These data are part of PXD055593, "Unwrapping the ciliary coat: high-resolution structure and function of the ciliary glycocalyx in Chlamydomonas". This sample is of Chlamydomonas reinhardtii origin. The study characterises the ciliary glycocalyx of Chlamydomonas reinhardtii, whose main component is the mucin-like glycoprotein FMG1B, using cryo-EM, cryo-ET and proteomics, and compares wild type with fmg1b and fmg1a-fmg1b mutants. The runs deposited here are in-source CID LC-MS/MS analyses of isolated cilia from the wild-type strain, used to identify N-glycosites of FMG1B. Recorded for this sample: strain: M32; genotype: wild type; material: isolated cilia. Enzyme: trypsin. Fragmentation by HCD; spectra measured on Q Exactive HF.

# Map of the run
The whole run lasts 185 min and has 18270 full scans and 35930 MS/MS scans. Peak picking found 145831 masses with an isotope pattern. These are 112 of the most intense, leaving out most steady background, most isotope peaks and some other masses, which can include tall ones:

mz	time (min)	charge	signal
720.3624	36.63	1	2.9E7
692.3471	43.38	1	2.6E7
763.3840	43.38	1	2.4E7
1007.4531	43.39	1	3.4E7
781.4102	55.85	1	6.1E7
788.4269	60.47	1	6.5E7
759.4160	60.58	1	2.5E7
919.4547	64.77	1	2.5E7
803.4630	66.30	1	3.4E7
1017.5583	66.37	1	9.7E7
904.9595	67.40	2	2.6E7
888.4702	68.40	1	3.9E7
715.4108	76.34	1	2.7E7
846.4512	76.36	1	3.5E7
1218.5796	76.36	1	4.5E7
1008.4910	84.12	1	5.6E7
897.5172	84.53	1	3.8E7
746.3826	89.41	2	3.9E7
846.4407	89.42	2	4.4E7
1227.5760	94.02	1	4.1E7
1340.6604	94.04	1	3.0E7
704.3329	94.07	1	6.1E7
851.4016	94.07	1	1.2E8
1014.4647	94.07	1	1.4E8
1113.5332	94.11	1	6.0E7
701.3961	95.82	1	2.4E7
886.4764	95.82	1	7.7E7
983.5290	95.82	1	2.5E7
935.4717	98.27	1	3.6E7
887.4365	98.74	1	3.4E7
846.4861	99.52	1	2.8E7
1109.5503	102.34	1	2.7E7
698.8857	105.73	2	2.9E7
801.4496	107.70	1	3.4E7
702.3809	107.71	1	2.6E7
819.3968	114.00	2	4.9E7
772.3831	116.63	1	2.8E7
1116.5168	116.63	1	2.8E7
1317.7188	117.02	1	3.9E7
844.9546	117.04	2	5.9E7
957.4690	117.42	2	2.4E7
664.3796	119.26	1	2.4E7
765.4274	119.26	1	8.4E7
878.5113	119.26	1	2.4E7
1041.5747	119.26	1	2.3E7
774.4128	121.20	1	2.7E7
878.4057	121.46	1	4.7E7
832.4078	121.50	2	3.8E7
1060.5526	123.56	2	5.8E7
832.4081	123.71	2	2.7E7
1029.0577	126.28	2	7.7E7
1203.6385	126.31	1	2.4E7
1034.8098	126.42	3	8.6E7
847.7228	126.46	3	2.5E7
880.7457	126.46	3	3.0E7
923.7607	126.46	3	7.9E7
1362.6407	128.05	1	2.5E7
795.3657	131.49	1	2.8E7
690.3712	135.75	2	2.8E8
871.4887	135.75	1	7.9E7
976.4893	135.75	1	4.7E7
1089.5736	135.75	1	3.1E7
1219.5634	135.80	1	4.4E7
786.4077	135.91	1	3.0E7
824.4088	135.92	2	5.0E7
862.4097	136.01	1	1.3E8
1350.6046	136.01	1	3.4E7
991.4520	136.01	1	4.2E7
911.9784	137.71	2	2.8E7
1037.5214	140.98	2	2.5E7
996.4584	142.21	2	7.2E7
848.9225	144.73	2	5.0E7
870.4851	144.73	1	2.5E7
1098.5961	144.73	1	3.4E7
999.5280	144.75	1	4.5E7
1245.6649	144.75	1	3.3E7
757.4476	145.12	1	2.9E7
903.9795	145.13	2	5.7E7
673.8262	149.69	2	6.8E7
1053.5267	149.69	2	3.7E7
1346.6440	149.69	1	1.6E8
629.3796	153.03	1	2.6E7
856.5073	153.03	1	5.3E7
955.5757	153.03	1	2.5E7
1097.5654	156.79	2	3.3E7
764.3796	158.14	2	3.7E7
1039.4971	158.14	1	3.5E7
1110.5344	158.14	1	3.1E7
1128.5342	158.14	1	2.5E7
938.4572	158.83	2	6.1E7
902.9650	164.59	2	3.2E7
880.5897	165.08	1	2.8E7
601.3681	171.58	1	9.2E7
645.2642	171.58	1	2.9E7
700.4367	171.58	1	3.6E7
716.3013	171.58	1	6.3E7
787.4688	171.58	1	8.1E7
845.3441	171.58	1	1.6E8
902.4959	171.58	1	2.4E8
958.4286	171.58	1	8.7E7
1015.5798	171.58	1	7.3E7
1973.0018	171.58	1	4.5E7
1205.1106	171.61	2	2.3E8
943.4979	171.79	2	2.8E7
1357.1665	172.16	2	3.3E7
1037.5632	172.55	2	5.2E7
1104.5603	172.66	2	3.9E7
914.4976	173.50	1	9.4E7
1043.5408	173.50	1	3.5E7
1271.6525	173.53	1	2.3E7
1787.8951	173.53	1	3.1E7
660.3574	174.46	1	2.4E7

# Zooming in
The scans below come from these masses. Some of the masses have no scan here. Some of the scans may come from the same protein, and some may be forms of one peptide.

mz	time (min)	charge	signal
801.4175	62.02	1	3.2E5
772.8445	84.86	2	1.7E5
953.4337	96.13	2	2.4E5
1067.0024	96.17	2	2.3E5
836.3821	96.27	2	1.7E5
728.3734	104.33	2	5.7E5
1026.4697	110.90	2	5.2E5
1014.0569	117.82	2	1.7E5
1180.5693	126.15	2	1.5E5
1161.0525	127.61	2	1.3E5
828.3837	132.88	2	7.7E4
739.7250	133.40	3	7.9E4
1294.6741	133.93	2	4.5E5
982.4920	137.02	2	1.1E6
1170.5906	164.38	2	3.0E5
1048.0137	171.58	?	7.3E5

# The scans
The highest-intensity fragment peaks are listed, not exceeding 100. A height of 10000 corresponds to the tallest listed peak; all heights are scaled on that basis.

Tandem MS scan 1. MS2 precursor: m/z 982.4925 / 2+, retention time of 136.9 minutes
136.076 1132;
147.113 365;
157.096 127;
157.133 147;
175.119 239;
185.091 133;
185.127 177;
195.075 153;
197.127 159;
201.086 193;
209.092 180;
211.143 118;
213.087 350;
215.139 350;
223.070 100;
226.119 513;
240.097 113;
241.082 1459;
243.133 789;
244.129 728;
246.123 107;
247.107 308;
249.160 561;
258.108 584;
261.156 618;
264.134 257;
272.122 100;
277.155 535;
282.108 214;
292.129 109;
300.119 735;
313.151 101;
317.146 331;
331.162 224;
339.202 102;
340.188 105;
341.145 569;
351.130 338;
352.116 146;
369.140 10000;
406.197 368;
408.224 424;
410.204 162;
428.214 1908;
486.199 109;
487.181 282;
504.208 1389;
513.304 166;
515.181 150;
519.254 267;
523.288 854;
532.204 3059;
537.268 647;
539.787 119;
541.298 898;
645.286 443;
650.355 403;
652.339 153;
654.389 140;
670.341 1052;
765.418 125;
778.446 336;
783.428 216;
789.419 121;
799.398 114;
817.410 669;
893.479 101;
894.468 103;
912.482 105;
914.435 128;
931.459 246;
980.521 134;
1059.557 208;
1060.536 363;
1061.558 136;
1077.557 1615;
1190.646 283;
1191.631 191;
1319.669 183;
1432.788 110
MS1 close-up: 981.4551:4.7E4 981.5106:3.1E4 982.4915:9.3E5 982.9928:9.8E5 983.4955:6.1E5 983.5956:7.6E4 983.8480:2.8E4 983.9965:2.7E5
Proposed sequence: [-17.0265]-QEQYLEIPSDKIEFNK
Reliability: 0.99
Fragment assignments: 136.076 [imm. Y], 147.113 [y1], 157.096 [internal PS-CO], 185.091 [internal PS], 211.143 [internal IP], 213.087 [a2], 215.139 [internal LE-CO], 223.070 [b2-H2O], 240.097 [internal EQ-H2O], 241.082 [b2], 243.133 [internal LE], 244.129 [y2-NH3], 249.160 [internal YL-CO], 258.108 [internal EQ], 261.156 [y2], 264.134 [internal QY-CO], 277.155 [internal YL], 282.108 [internal PSD-H2O], 292.129 [internal QY], 300.119 [internal PSD], 313.151 [internal SDK-H2O], 331.162 [internal SDK], 340.188 [internal EIP], 341.145 [a3], 351.130 [b3-H2O], 352.116 [b3-NH3], 369.140 [b3], 406.197 [internal YLE], 408.224 [y3], 428.214 [internal PSDK], 504.208 [a4], 515.181 [b4-NH3], 519.254 [y4-H2O], 532.204 [b4], 537.268 [y4], 541.298 [internal PSDKI], 645.286 [b5], 650.355 [y5], 670.341 [internal PSDKIE], 778.446 [y6], 789.419 [y13-H2O++], 893.479 [y7], 1059.557 [y9-H2O], 1060.536 [y9-NH3], 1077.557 [y9], 1190.646 [y10], 1319.669 [y11]

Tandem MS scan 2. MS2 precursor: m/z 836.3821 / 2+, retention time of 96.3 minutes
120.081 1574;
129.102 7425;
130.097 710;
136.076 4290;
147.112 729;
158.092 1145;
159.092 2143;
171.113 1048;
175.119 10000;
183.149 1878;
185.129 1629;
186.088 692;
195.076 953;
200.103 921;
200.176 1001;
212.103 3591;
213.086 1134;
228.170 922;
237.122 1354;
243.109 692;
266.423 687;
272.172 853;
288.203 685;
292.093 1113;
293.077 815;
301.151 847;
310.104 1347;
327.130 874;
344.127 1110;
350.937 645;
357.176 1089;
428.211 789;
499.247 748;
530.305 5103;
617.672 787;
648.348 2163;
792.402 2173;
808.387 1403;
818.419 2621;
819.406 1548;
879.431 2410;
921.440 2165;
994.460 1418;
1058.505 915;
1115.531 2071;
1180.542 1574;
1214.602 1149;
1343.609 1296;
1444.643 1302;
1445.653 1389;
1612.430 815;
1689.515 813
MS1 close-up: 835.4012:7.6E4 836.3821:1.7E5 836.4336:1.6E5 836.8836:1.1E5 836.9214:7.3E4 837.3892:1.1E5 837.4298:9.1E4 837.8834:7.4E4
Proposed sequence: NPDMVGHTGDMAATVR
Reliability: 0.99
Fragment assignments: 158.092 [y1-NH3], 175.119 [y1], 195.076 [b2-NH3], 212.103 [b2], 310.104 [b3-NH3], 327.130 [b3], 344.127 [internal PDM], 648.348 [y6], 921.440 [y9], 1058.505 [y10], 1115.531 [y11], 1214.602 [y12]

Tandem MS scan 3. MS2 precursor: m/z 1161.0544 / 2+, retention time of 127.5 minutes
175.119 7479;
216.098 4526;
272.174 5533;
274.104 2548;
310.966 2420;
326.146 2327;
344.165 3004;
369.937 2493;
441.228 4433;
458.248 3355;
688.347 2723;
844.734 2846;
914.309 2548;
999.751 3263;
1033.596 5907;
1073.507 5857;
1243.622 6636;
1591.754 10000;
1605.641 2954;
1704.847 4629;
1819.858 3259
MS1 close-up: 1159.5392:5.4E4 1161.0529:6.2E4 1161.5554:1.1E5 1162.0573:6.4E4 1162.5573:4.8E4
Proposed sequence: NTQSADIGSGFGLGGAGSGAASPWR
Reliability: 0.90
Fragment assignments: 175.119 [y1], 216.098 [b2], 274.104 [internal SAD], 326.146 [b3-H2O], 344.165 [y2-NH3], 441.228 [y3-NH3], 458.248 [y3], 1073.507 [y12], 1243.622 [y14], 1591.754 [y18], 1704.847 [y19], 1819.858 [y20]

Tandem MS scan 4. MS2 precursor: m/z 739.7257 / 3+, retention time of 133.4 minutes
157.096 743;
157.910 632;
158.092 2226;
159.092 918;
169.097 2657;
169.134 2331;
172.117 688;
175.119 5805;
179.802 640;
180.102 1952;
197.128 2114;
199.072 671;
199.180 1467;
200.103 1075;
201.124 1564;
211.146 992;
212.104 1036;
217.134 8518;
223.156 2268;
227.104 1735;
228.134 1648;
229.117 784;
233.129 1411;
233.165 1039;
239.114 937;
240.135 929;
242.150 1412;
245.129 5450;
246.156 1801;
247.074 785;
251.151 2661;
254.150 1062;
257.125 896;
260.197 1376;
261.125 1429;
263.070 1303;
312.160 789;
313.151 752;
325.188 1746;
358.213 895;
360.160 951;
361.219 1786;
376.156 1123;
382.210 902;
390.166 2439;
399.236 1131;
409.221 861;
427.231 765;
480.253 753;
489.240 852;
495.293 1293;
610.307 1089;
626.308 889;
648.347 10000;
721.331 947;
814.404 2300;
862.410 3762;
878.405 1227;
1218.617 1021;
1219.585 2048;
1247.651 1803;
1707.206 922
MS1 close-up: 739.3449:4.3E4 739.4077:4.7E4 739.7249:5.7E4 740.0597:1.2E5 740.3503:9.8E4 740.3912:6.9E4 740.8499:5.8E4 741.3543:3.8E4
Proposed sequence: PFIAAGIYHTQVGVDPAYAAR
Reliability: 0.85
Next best: none of these - 0.15
Fragment assignments: 158.092 [y1-NH3], 175.119 [y1], 200.103 [internal AAG], 217.134 [a2], 242.150 [internal AGI], 245.129 [b2], 246.156 [y2], 358.213 [b3], 480.253 [y4], 648.347 [y6]

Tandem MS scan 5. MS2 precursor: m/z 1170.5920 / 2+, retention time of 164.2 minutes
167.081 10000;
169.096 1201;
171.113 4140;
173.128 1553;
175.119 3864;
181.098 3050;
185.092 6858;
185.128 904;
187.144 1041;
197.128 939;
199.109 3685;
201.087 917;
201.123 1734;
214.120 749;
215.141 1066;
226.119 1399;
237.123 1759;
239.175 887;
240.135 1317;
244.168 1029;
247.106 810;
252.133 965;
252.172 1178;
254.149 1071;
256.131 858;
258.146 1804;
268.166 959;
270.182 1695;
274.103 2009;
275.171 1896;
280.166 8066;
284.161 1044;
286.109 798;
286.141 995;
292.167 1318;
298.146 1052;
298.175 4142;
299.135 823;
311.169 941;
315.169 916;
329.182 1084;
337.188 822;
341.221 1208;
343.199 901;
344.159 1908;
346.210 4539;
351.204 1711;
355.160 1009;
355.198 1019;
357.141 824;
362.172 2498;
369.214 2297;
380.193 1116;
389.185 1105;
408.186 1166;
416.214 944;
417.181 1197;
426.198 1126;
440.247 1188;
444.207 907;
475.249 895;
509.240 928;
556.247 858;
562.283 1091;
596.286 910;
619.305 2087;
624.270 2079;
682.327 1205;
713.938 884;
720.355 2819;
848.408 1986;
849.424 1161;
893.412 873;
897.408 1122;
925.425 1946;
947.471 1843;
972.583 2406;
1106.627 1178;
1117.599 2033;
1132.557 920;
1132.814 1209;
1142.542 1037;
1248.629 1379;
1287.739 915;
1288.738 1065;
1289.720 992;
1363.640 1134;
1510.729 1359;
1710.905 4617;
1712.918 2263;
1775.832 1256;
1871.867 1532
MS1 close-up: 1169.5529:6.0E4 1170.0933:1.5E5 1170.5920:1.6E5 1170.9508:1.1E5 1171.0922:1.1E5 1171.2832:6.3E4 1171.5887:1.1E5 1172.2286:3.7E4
Proposed sequence: AVPSLPTYFDMGLVQTGSEAGAK as its M+1 isotope
Reliability: 0.99
Fragment assignments: 171.113 [b2], 201.123 [y2-NH3], 258.146 [y3-NH3], 268.166 [b3], 270.182 [internal GLV], 274.103 [internal GSE], 275.171 [y3], 280.166 [internal PSL-H2O], 284.161 [internal VPS], 298.175 [internal PSL], 329.182 [y4-NH3], 337.188 [b4-H2O], 341.221 [internal LVQ], 344.159 [internal PTY-H2O], 346.210 [y4], 355.198 [b4], 362.172 [internal PTY], 417.181 [internal DMGL], 475.249 [y5], 509.240 [internal PTYF], 562.283 [y6], 619.305 [y7], 624.270 [internal PTYFD], 682.327 [y14++], 720.355 [y8], 848.408 [y9], 947.471 [y10], 1117.599 [y12], 1248.629 [y13], 1363.640 [y14], 1510.729 [y15], 1871.867 [y18]

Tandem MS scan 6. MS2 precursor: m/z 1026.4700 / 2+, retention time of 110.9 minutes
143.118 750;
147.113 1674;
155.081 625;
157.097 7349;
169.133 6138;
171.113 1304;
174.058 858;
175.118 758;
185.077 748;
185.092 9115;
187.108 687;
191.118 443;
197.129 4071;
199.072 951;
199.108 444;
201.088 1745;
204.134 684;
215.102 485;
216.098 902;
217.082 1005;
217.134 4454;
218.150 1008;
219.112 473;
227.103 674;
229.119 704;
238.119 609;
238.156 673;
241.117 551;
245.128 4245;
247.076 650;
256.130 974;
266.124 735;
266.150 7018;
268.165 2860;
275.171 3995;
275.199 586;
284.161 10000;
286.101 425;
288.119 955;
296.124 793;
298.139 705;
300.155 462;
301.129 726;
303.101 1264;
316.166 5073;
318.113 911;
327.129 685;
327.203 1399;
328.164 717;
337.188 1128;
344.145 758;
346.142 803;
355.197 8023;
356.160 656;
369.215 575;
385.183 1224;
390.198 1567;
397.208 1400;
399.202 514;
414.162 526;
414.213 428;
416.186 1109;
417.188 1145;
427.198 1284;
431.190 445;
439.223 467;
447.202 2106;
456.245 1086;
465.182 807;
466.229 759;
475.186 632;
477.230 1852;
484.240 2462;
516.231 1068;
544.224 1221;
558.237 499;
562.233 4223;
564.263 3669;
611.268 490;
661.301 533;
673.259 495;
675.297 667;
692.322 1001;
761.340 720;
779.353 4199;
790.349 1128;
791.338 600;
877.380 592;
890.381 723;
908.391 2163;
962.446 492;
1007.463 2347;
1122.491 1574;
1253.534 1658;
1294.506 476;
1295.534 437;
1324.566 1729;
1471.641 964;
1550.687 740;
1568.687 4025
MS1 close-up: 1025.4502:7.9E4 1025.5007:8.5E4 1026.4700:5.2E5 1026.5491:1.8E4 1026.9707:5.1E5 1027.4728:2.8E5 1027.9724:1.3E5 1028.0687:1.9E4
Proposed sequence: SPVAEPFAMDVESQSSDGAK
Reliability: 0.99
Fragment assignments: 143.118 [internal VA-CO], 147.113 [y1], 157.097 [a2], 169.133 [internal PV-CO], 171.113 [internal VA], 185.092 [b2], 187.108 [internal DV-CO], 191.118 [internal FA-CO], 197.129 [internal PV], 199.072 [internal ES-H2O], 199.108 [internal EP-CO], 201.088 [internal AE], 215.102 [internal DV], 216.098 [internal SQ], 217.082 [internal ES], 217.134 [internal PF-CO], 218.150 [y2], 219.112 [internal FA], 227.103 [internal EP], 229.119 [internal VE], 245.128 [internal PF], 247.076 [internal MD], 266.150 [b3-H2O], 268.165 [internal PVA], 275.171 [y3], 284.161 [b3], 298.139 [internal AEP], 300.155 [internal VAE], 316.166 [internal PFA], 318.113 [internal AMD], 327.203 [a4], 337.188 [b4-H2O], 344.145 [internal DVE], 346.142 [internal MDV], 355.197 [b4], 390.198 [y4], 397.208 [internal PVAE], 456.245 [a5], 465.182 [internal FAMD], 466.229 [b5-H2O], 475.186 [internal MDVE], 477.230 [y5], 484.240 [b5], 562.233 [internal PFAMD], 564.263 [y6], 661.301 [internal PFAMDV], 675.297 [y7-NH3], 692.322 [y7], 761.340 [y8-H2O], 779.353 [y8], 890.381 [y9-H2O], 908.391 [y9], 1007.463 [y10], 1122.491 [y11], 1253.534 [y12], 1324.566 [y13], 1471.641 [y14], 1550.687 [y15-H2O], 1568.687 [y15]

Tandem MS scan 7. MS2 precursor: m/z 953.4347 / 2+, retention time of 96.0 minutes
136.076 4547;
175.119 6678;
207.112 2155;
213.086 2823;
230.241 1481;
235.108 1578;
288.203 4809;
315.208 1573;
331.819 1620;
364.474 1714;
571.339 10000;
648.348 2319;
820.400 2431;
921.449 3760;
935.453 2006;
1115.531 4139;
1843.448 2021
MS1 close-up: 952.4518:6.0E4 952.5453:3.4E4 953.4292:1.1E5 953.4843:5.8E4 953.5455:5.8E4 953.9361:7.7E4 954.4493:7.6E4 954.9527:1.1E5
Against scan 2, the neutral mass is about 234.11 Da heavier. Shared peaks include scan 2's y1, y6, y9 and y11.
Proposed sequence: YANPDMVGHTGDMAATVR
Reliability: 0.90
Fragment assignments: 136.076 [imm. Y], 175.119 [y1], 207.112 [a2], 213.086 [internal PD], 235.108 [b2], 648.348 [y6], 820.400 [y8], 921.449 [y9], 1115.531 [y11]

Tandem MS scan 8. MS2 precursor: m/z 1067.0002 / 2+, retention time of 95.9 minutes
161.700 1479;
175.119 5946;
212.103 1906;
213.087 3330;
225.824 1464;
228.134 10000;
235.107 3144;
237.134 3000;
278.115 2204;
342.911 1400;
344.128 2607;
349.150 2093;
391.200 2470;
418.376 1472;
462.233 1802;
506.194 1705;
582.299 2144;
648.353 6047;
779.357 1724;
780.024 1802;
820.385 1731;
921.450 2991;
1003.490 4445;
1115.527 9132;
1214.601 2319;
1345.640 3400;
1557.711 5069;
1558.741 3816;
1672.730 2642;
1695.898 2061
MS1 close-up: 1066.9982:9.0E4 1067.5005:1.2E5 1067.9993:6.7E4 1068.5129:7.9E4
Against scan 7, the neutral mass is about 227.13 Da heavier. Recurring here: scan 7's y1, y6, y8, y9 and y11. Shifted by that mass: that scan's b2 to 462.233 (b4 here).
Proposed sequence: INYANPDMVGHTGDMAATVR
Reliability: 0.99
Fragment assignments: 175.119 [y1], 212.103 [internal NP], 213.087 [internal PD], 228.134 [b2], 235.107 [internal YA], 278.115 [internal NY], 344.128 [internal PDM], 349.150 [internal NYA], 391.200 [b3], 462.233 [b4], 648.353 [y6], 779.357 [y15++], 820.385 [y8], 921.450 [y9], 1115.527 [y11], 1214.601 [y12], 1345.640 [y13], 1557.711 [y15]

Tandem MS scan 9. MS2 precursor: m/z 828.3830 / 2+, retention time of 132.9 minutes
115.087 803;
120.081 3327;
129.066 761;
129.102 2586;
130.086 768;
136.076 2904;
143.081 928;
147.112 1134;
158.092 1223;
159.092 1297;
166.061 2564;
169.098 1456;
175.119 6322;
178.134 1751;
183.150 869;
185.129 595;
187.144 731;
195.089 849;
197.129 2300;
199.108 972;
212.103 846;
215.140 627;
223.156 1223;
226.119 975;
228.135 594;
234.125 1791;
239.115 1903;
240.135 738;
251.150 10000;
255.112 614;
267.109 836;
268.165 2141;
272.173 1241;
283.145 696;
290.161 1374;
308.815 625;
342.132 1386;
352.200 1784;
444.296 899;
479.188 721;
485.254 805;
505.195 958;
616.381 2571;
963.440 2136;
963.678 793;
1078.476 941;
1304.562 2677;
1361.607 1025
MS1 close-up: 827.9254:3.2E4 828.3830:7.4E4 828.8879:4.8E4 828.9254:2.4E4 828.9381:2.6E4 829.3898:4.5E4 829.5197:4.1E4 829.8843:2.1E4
Proposed sequence: LHTPEDYWEYFR
Reliability: 0.99
Fragment assignments: 120.081 [imm. F], 136.076 [imm. Y], 158.092 [y1-NH3], 159.092 [imm. W], 175.119 [y1], 199.108 [internal TP], 223.156 [a2], 239.115 [internal HT], 251.150 [b2], 342.132 [internal PED], 352.200 [b3], 485.254 [y3], 505.195 [internal PEDY], 963.440 [y6], 1078.476 [y7], 1304.562 [y9]

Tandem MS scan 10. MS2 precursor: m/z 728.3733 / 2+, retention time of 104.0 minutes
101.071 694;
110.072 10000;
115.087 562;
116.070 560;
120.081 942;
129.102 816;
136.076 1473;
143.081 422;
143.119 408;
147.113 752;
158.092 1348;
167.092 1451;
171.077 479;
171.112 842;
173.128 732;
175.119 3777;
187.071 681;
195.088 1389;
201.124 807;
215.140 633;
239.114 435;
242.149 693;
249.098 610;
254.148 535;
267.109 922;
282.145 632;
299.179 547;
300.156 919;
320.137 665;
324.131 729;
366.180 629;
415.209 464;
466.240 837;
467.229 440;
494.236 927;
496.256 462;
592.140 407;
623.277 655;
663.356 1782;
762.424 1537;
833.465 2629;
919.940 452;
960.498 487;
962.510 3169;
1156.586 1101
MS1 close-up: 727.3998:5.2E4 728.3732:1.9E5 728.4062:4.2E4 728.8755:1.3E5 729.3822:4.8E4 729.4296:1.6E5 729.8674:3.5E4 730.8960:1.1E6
Proposed sequence: [+42.0106]-GSLGHEAVAAAQFR
Reliability: 0.99
Fragment assignments: 101.071 [imm. Q], 110.072 [imm. H], 115.087 [internal AA-CO], 120.081 [imm. F], 143.081 [internal AA], 143.119 [internal LG-CO], 158.092 [y1-NH3], 167.092 [internal GH-CO], 171.112 [internal LG], 173.128 [internal SL-CO], 175.119 [y1], 187.071 [b2], 195.088 [internal GH], 201.124 [internal SL], 239.114 [internal HE-CO], 242.149 [internal AVA], 249.098 [internal HE-H2O], 267.109 [internal HE], 282.145 [b3-H2O], 300.156 [b3], 324.131 [internal GHE], 466.240 [a5], 494.236 [b5], 623.277 [b6], 663.356 [y6], 762.424 [y7], 833.465 [y8], 962.510 [y9], 1156.586 [y11]

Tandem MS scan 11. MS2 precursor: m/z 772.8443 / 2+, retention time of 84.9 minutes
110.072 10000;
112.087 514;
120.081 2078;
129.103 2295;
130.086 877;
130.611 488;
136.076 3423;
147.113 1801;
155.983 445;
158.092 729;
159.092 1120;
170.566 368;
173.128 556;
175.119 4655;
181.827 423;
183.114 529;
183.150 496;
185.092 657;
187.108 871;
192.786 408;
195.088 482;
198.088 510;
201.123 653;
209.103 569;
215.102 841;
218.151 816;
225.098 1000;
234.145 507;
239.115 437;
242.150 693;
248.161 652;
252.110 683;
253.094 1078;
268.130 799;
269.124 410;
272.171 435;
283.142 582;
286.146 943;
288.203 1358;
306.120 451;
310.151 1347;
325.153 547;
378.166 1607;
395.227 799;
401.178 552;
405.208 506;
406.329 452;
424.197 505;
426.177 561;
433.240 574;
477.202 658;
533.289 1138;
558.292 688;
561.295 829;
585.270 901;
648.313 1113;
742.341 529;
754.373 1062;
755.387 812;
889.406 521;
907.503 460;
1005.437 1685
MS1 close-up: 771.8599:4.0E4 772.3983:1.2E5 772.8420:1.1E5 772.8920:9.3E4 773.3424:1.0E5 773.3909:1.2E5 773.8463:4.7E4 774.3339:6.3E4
Proposed sequence: VTSDHGNADDMVQR
Reliability: 0.80
Next best: none of these - 0.20
Fragment assignments: 110.072 [imm. H], 112.087 [imm. R-NH3], 158.092 [y1-NH3], 173.128 [a2], 175.119 [y1], 183.114 [b2-H2O], 201.123 [b2], 533.289 [y4], 648.313 [y5], 1005.437 [y9]

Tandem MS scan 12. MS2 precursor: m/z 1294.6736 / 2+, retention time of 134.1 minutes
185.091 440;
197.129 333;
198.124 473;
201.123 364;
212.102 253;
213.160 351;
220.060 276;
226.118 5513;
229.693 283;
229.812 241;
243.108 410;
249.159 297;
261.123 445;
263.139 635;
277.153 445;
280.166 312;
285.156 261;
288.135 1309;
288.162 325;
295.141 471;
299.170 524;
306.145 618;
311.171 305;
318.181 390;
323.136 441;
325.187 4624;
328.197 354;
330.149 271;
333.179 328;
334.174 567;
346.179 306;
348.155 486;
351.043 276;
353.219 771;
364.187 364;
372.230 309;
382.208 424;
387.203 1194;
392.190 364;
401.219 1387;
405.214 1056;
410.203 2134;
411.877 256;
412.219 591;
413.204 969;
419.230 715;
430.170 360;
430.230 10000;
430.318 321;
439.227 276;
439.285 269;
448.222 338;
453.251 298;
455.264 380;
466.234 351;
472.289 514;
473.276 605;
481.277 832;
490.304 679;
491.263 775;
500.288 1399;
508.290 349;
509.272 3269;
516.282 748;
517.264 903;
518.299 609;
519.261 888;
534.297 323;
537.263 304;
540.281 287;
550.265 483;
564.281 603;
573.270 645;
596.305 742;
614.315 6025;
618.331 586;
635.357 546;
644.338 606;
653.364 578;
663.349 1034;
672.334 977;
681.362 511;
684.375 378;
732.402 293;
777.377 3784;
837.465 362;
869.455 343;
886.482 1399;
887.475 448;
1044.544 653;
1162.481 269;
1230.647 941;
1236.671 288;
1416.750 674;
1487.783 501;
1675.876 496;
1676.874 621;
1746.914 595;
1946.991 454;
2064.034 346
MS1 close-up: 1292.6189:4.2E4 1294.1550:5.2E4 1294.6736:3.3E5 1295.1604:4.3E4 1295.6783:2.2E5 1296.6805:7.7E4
Proposed sequence: GAGGLGLDAEASTASVSVSAPGPPLSYR as its M+1 isotope
Reliability: 0.90
Fragment assignments: 243.108 [b4], 508.290 [b7-H2O], 618.331 [y5-NH3], 635.357 [y5], 732.402 [y6], 869.455 [y8-NH3], 886.482 [y8], 1044.544 [y10], 1230.647 [y12], 1416.750 [y14], 1487.783 [y15], 1675.876 [y17], 1676.874 [y17 iso1], 1746.914 [y18], 1946.991 [y20]

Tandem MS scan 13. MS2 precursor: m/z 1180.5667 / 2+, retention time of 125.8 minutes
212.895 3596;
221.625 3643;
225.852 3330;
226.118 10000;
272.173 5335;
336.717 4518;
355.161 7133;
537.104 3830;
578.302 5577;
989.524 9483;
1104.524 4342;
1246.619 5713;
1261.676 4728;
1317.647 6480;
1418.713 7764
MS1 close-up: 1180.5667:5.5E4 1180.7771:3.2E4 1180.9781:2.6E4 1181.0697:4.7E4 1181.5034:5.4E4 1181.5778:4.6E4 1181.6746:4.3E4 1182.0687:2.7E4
Proposed sequence: SVSPQEQDATAAADGVAAMTGAVGR
Reliability: 0.60
Next best: none of these - 0.40
Fragment assignments: 355.161 [internal PQE], 989.524 [y11], 1246.619 [y14], 1317.647 [y15], 1418.713 [y16]

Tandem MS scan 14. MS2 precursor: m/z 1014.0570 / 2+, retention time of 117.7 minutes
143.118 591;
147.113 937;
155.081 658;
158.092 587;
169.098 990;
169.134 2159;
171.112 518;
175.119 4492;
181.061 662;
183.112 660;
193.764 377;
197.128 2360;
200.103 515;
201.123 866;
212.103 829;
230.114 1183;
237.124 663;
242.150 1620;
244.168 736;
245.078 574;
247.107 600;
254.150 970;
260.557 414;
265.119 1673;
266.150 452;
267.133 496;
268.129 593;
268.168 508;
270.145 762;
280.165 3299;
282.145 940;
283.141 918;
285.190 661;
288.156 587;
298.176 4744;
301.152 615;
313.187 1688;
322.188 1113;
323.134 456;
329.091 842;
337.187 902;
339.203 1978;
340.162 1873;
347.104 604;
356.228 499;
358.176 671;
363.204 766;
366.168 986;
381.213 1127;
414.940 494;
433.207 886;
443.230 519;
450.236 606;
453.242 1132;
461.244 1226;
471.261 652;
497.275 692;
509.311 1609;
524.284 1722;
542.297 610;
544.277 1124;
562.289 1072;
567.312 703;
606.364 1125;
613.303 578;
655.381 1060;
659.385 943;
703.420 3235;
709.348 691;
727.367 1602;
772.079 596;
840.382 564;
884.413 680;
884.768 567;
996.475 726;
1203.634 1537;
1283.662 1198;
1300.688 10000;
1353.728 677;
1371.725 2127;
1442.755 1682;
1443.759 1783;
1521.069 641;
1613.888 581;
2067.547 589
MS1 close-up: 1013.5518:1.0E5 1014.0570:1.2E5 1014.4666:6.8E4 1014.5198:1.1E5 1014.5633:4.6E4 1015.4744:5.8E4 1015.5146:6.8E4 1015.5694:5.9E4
Proposed sequence: LSAAAGLAAPPSSSSVGSVAGLR as its M+1 isotope
Reliability: 0.90
Fragment assignments: 158.092 [y1-NH3], 175.119 [y1], 183.112 [b2-H2O], 200.103 [internal AAG], 201.123 [b2], 212.103 [internal SAA-H2O], 230.114 [internal SAA], 242.150 [internal AGL], 244.168 [a3], 254.150 [b3-H2O], 266.150 [internal APP], 282.145 [internal PPS], 301.152 [internal SAAA], 313.187 [internal AAGL], 337.187 [internal AAPP], 453.242 [b6-H2O], 471.261 [b6], 655.381 [b8], 659.385 [y7], 1203.634 [y13], 1283.662 [y14-NH3], 1300.688 [y14], 1371.725 [y15], 1442.755 [y16], 1443.759 [y16 iso1]

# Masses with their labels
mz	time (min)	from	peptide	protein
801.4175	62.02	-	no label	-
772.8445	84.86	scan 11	VTSDHGNADDMVQR (uncertain)	phosphoglycerate mutase (2,3-diphosphoglycerate-independent) (A8HVU5), if the peptide is right
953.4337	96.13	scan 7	YANPDMVGHTGDMAATVR	phosphoglycerate mutase (2,3-diphosphoglycerate-independent) (A8HVU5)
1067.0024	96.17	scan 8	INYANPDMVGHTGDMAATVR	phosphoglycerate mutase (2,3-diphosphoglycerate-independent) (A8HVU5)
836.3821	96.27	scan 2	NPDMVGHTGDMAATVR	phosphoglycerate mutase (2,3-diphosphoglycerate-independent) (A8HVU5)
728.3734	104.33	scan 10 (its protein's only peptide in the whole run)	[+42.0106]-GSLGHEAVAAAQFR	Pentacotripeptide-repeat region of PRORP domain-containing protein (A0A2K3E8H3) (rests on one peptide)
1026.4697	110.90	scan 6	SPVAEPFAMDVESQSSDGAK	GPR1/FUN34/yaaH family protein (A8IQG4)
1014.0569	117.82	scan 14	LSAAAGLAAPPSSSSVGSVAGLR as its M+1 isotope	protein-tyrosine-phosphatase (A0A2K3E2J4)
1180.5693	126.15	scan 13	SVSPQEQDATAAADGVAAMTGAVGR (uncertain)	Uncharacterized protein (A8JGM3), if the peptide is right
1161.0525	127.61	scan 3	NTQSADIGSGFGLGGAGSGAASPWR	protein-tyrosine-phosphatase (A0A2K3E2J4)
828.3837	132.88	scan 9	LHTPEDYWEYFR	protein-tyrosine-phosphatase (A0A2K3E2J4)
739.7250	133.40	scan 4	PFIAAGIYHTQVGVDPAYAAR	Uncharacterized protein (A8JGM3)
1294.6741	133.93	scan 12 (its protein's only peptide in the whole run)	GAGGLGLDAEASTASVSVSAPGPPLSYR as its M+1 isotope	Pentacotripeptide-repeat region of PRORP domain-containing protein (A0A2K3E8H3) (rests on one peptide)
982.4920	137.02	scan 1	[-17.0265]-QEQYLEIPSDKIEFNK	phosphoglycerate mutase (2,3-diphosphoglycerate-independent) (A8HVU5)
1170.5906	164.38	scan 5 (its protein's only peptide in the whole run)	AVPSLPTYFDMGLVQTGSEAGAK as its M+1 isotope	Uncharacterized protein (A0A2K3D9P4) (rests on one peptide)
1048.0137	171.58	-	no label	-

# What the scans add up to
- Scans 1, 2, 7 and 8: 4 peptides of phosphoglycerate mutase (2,3-diphosphoglycerate-independent) (CHLRE_06g272050v5, A8HVU5). These scans cover residues 452-467 and 494-513 of its 626 residues. Scan 11 may belong here too.
- Scans 3, 9 and 14: 3 peptides of protein-tyrosine-phosphatase (CHLRE_02g105400v5, A0A2K3E2J4). These scans cover residues 214-225, 613-635 and 656-680 of its 807 residues.
- Scans 10 and 12: 2 peptides of Pentacotripeptide-repeat region of PRORP domain-containing protein (CHLRE_01g068012v5, A0A2K3E8H3). These scans cover residues 2-15 and 490-517 of its 861 residues.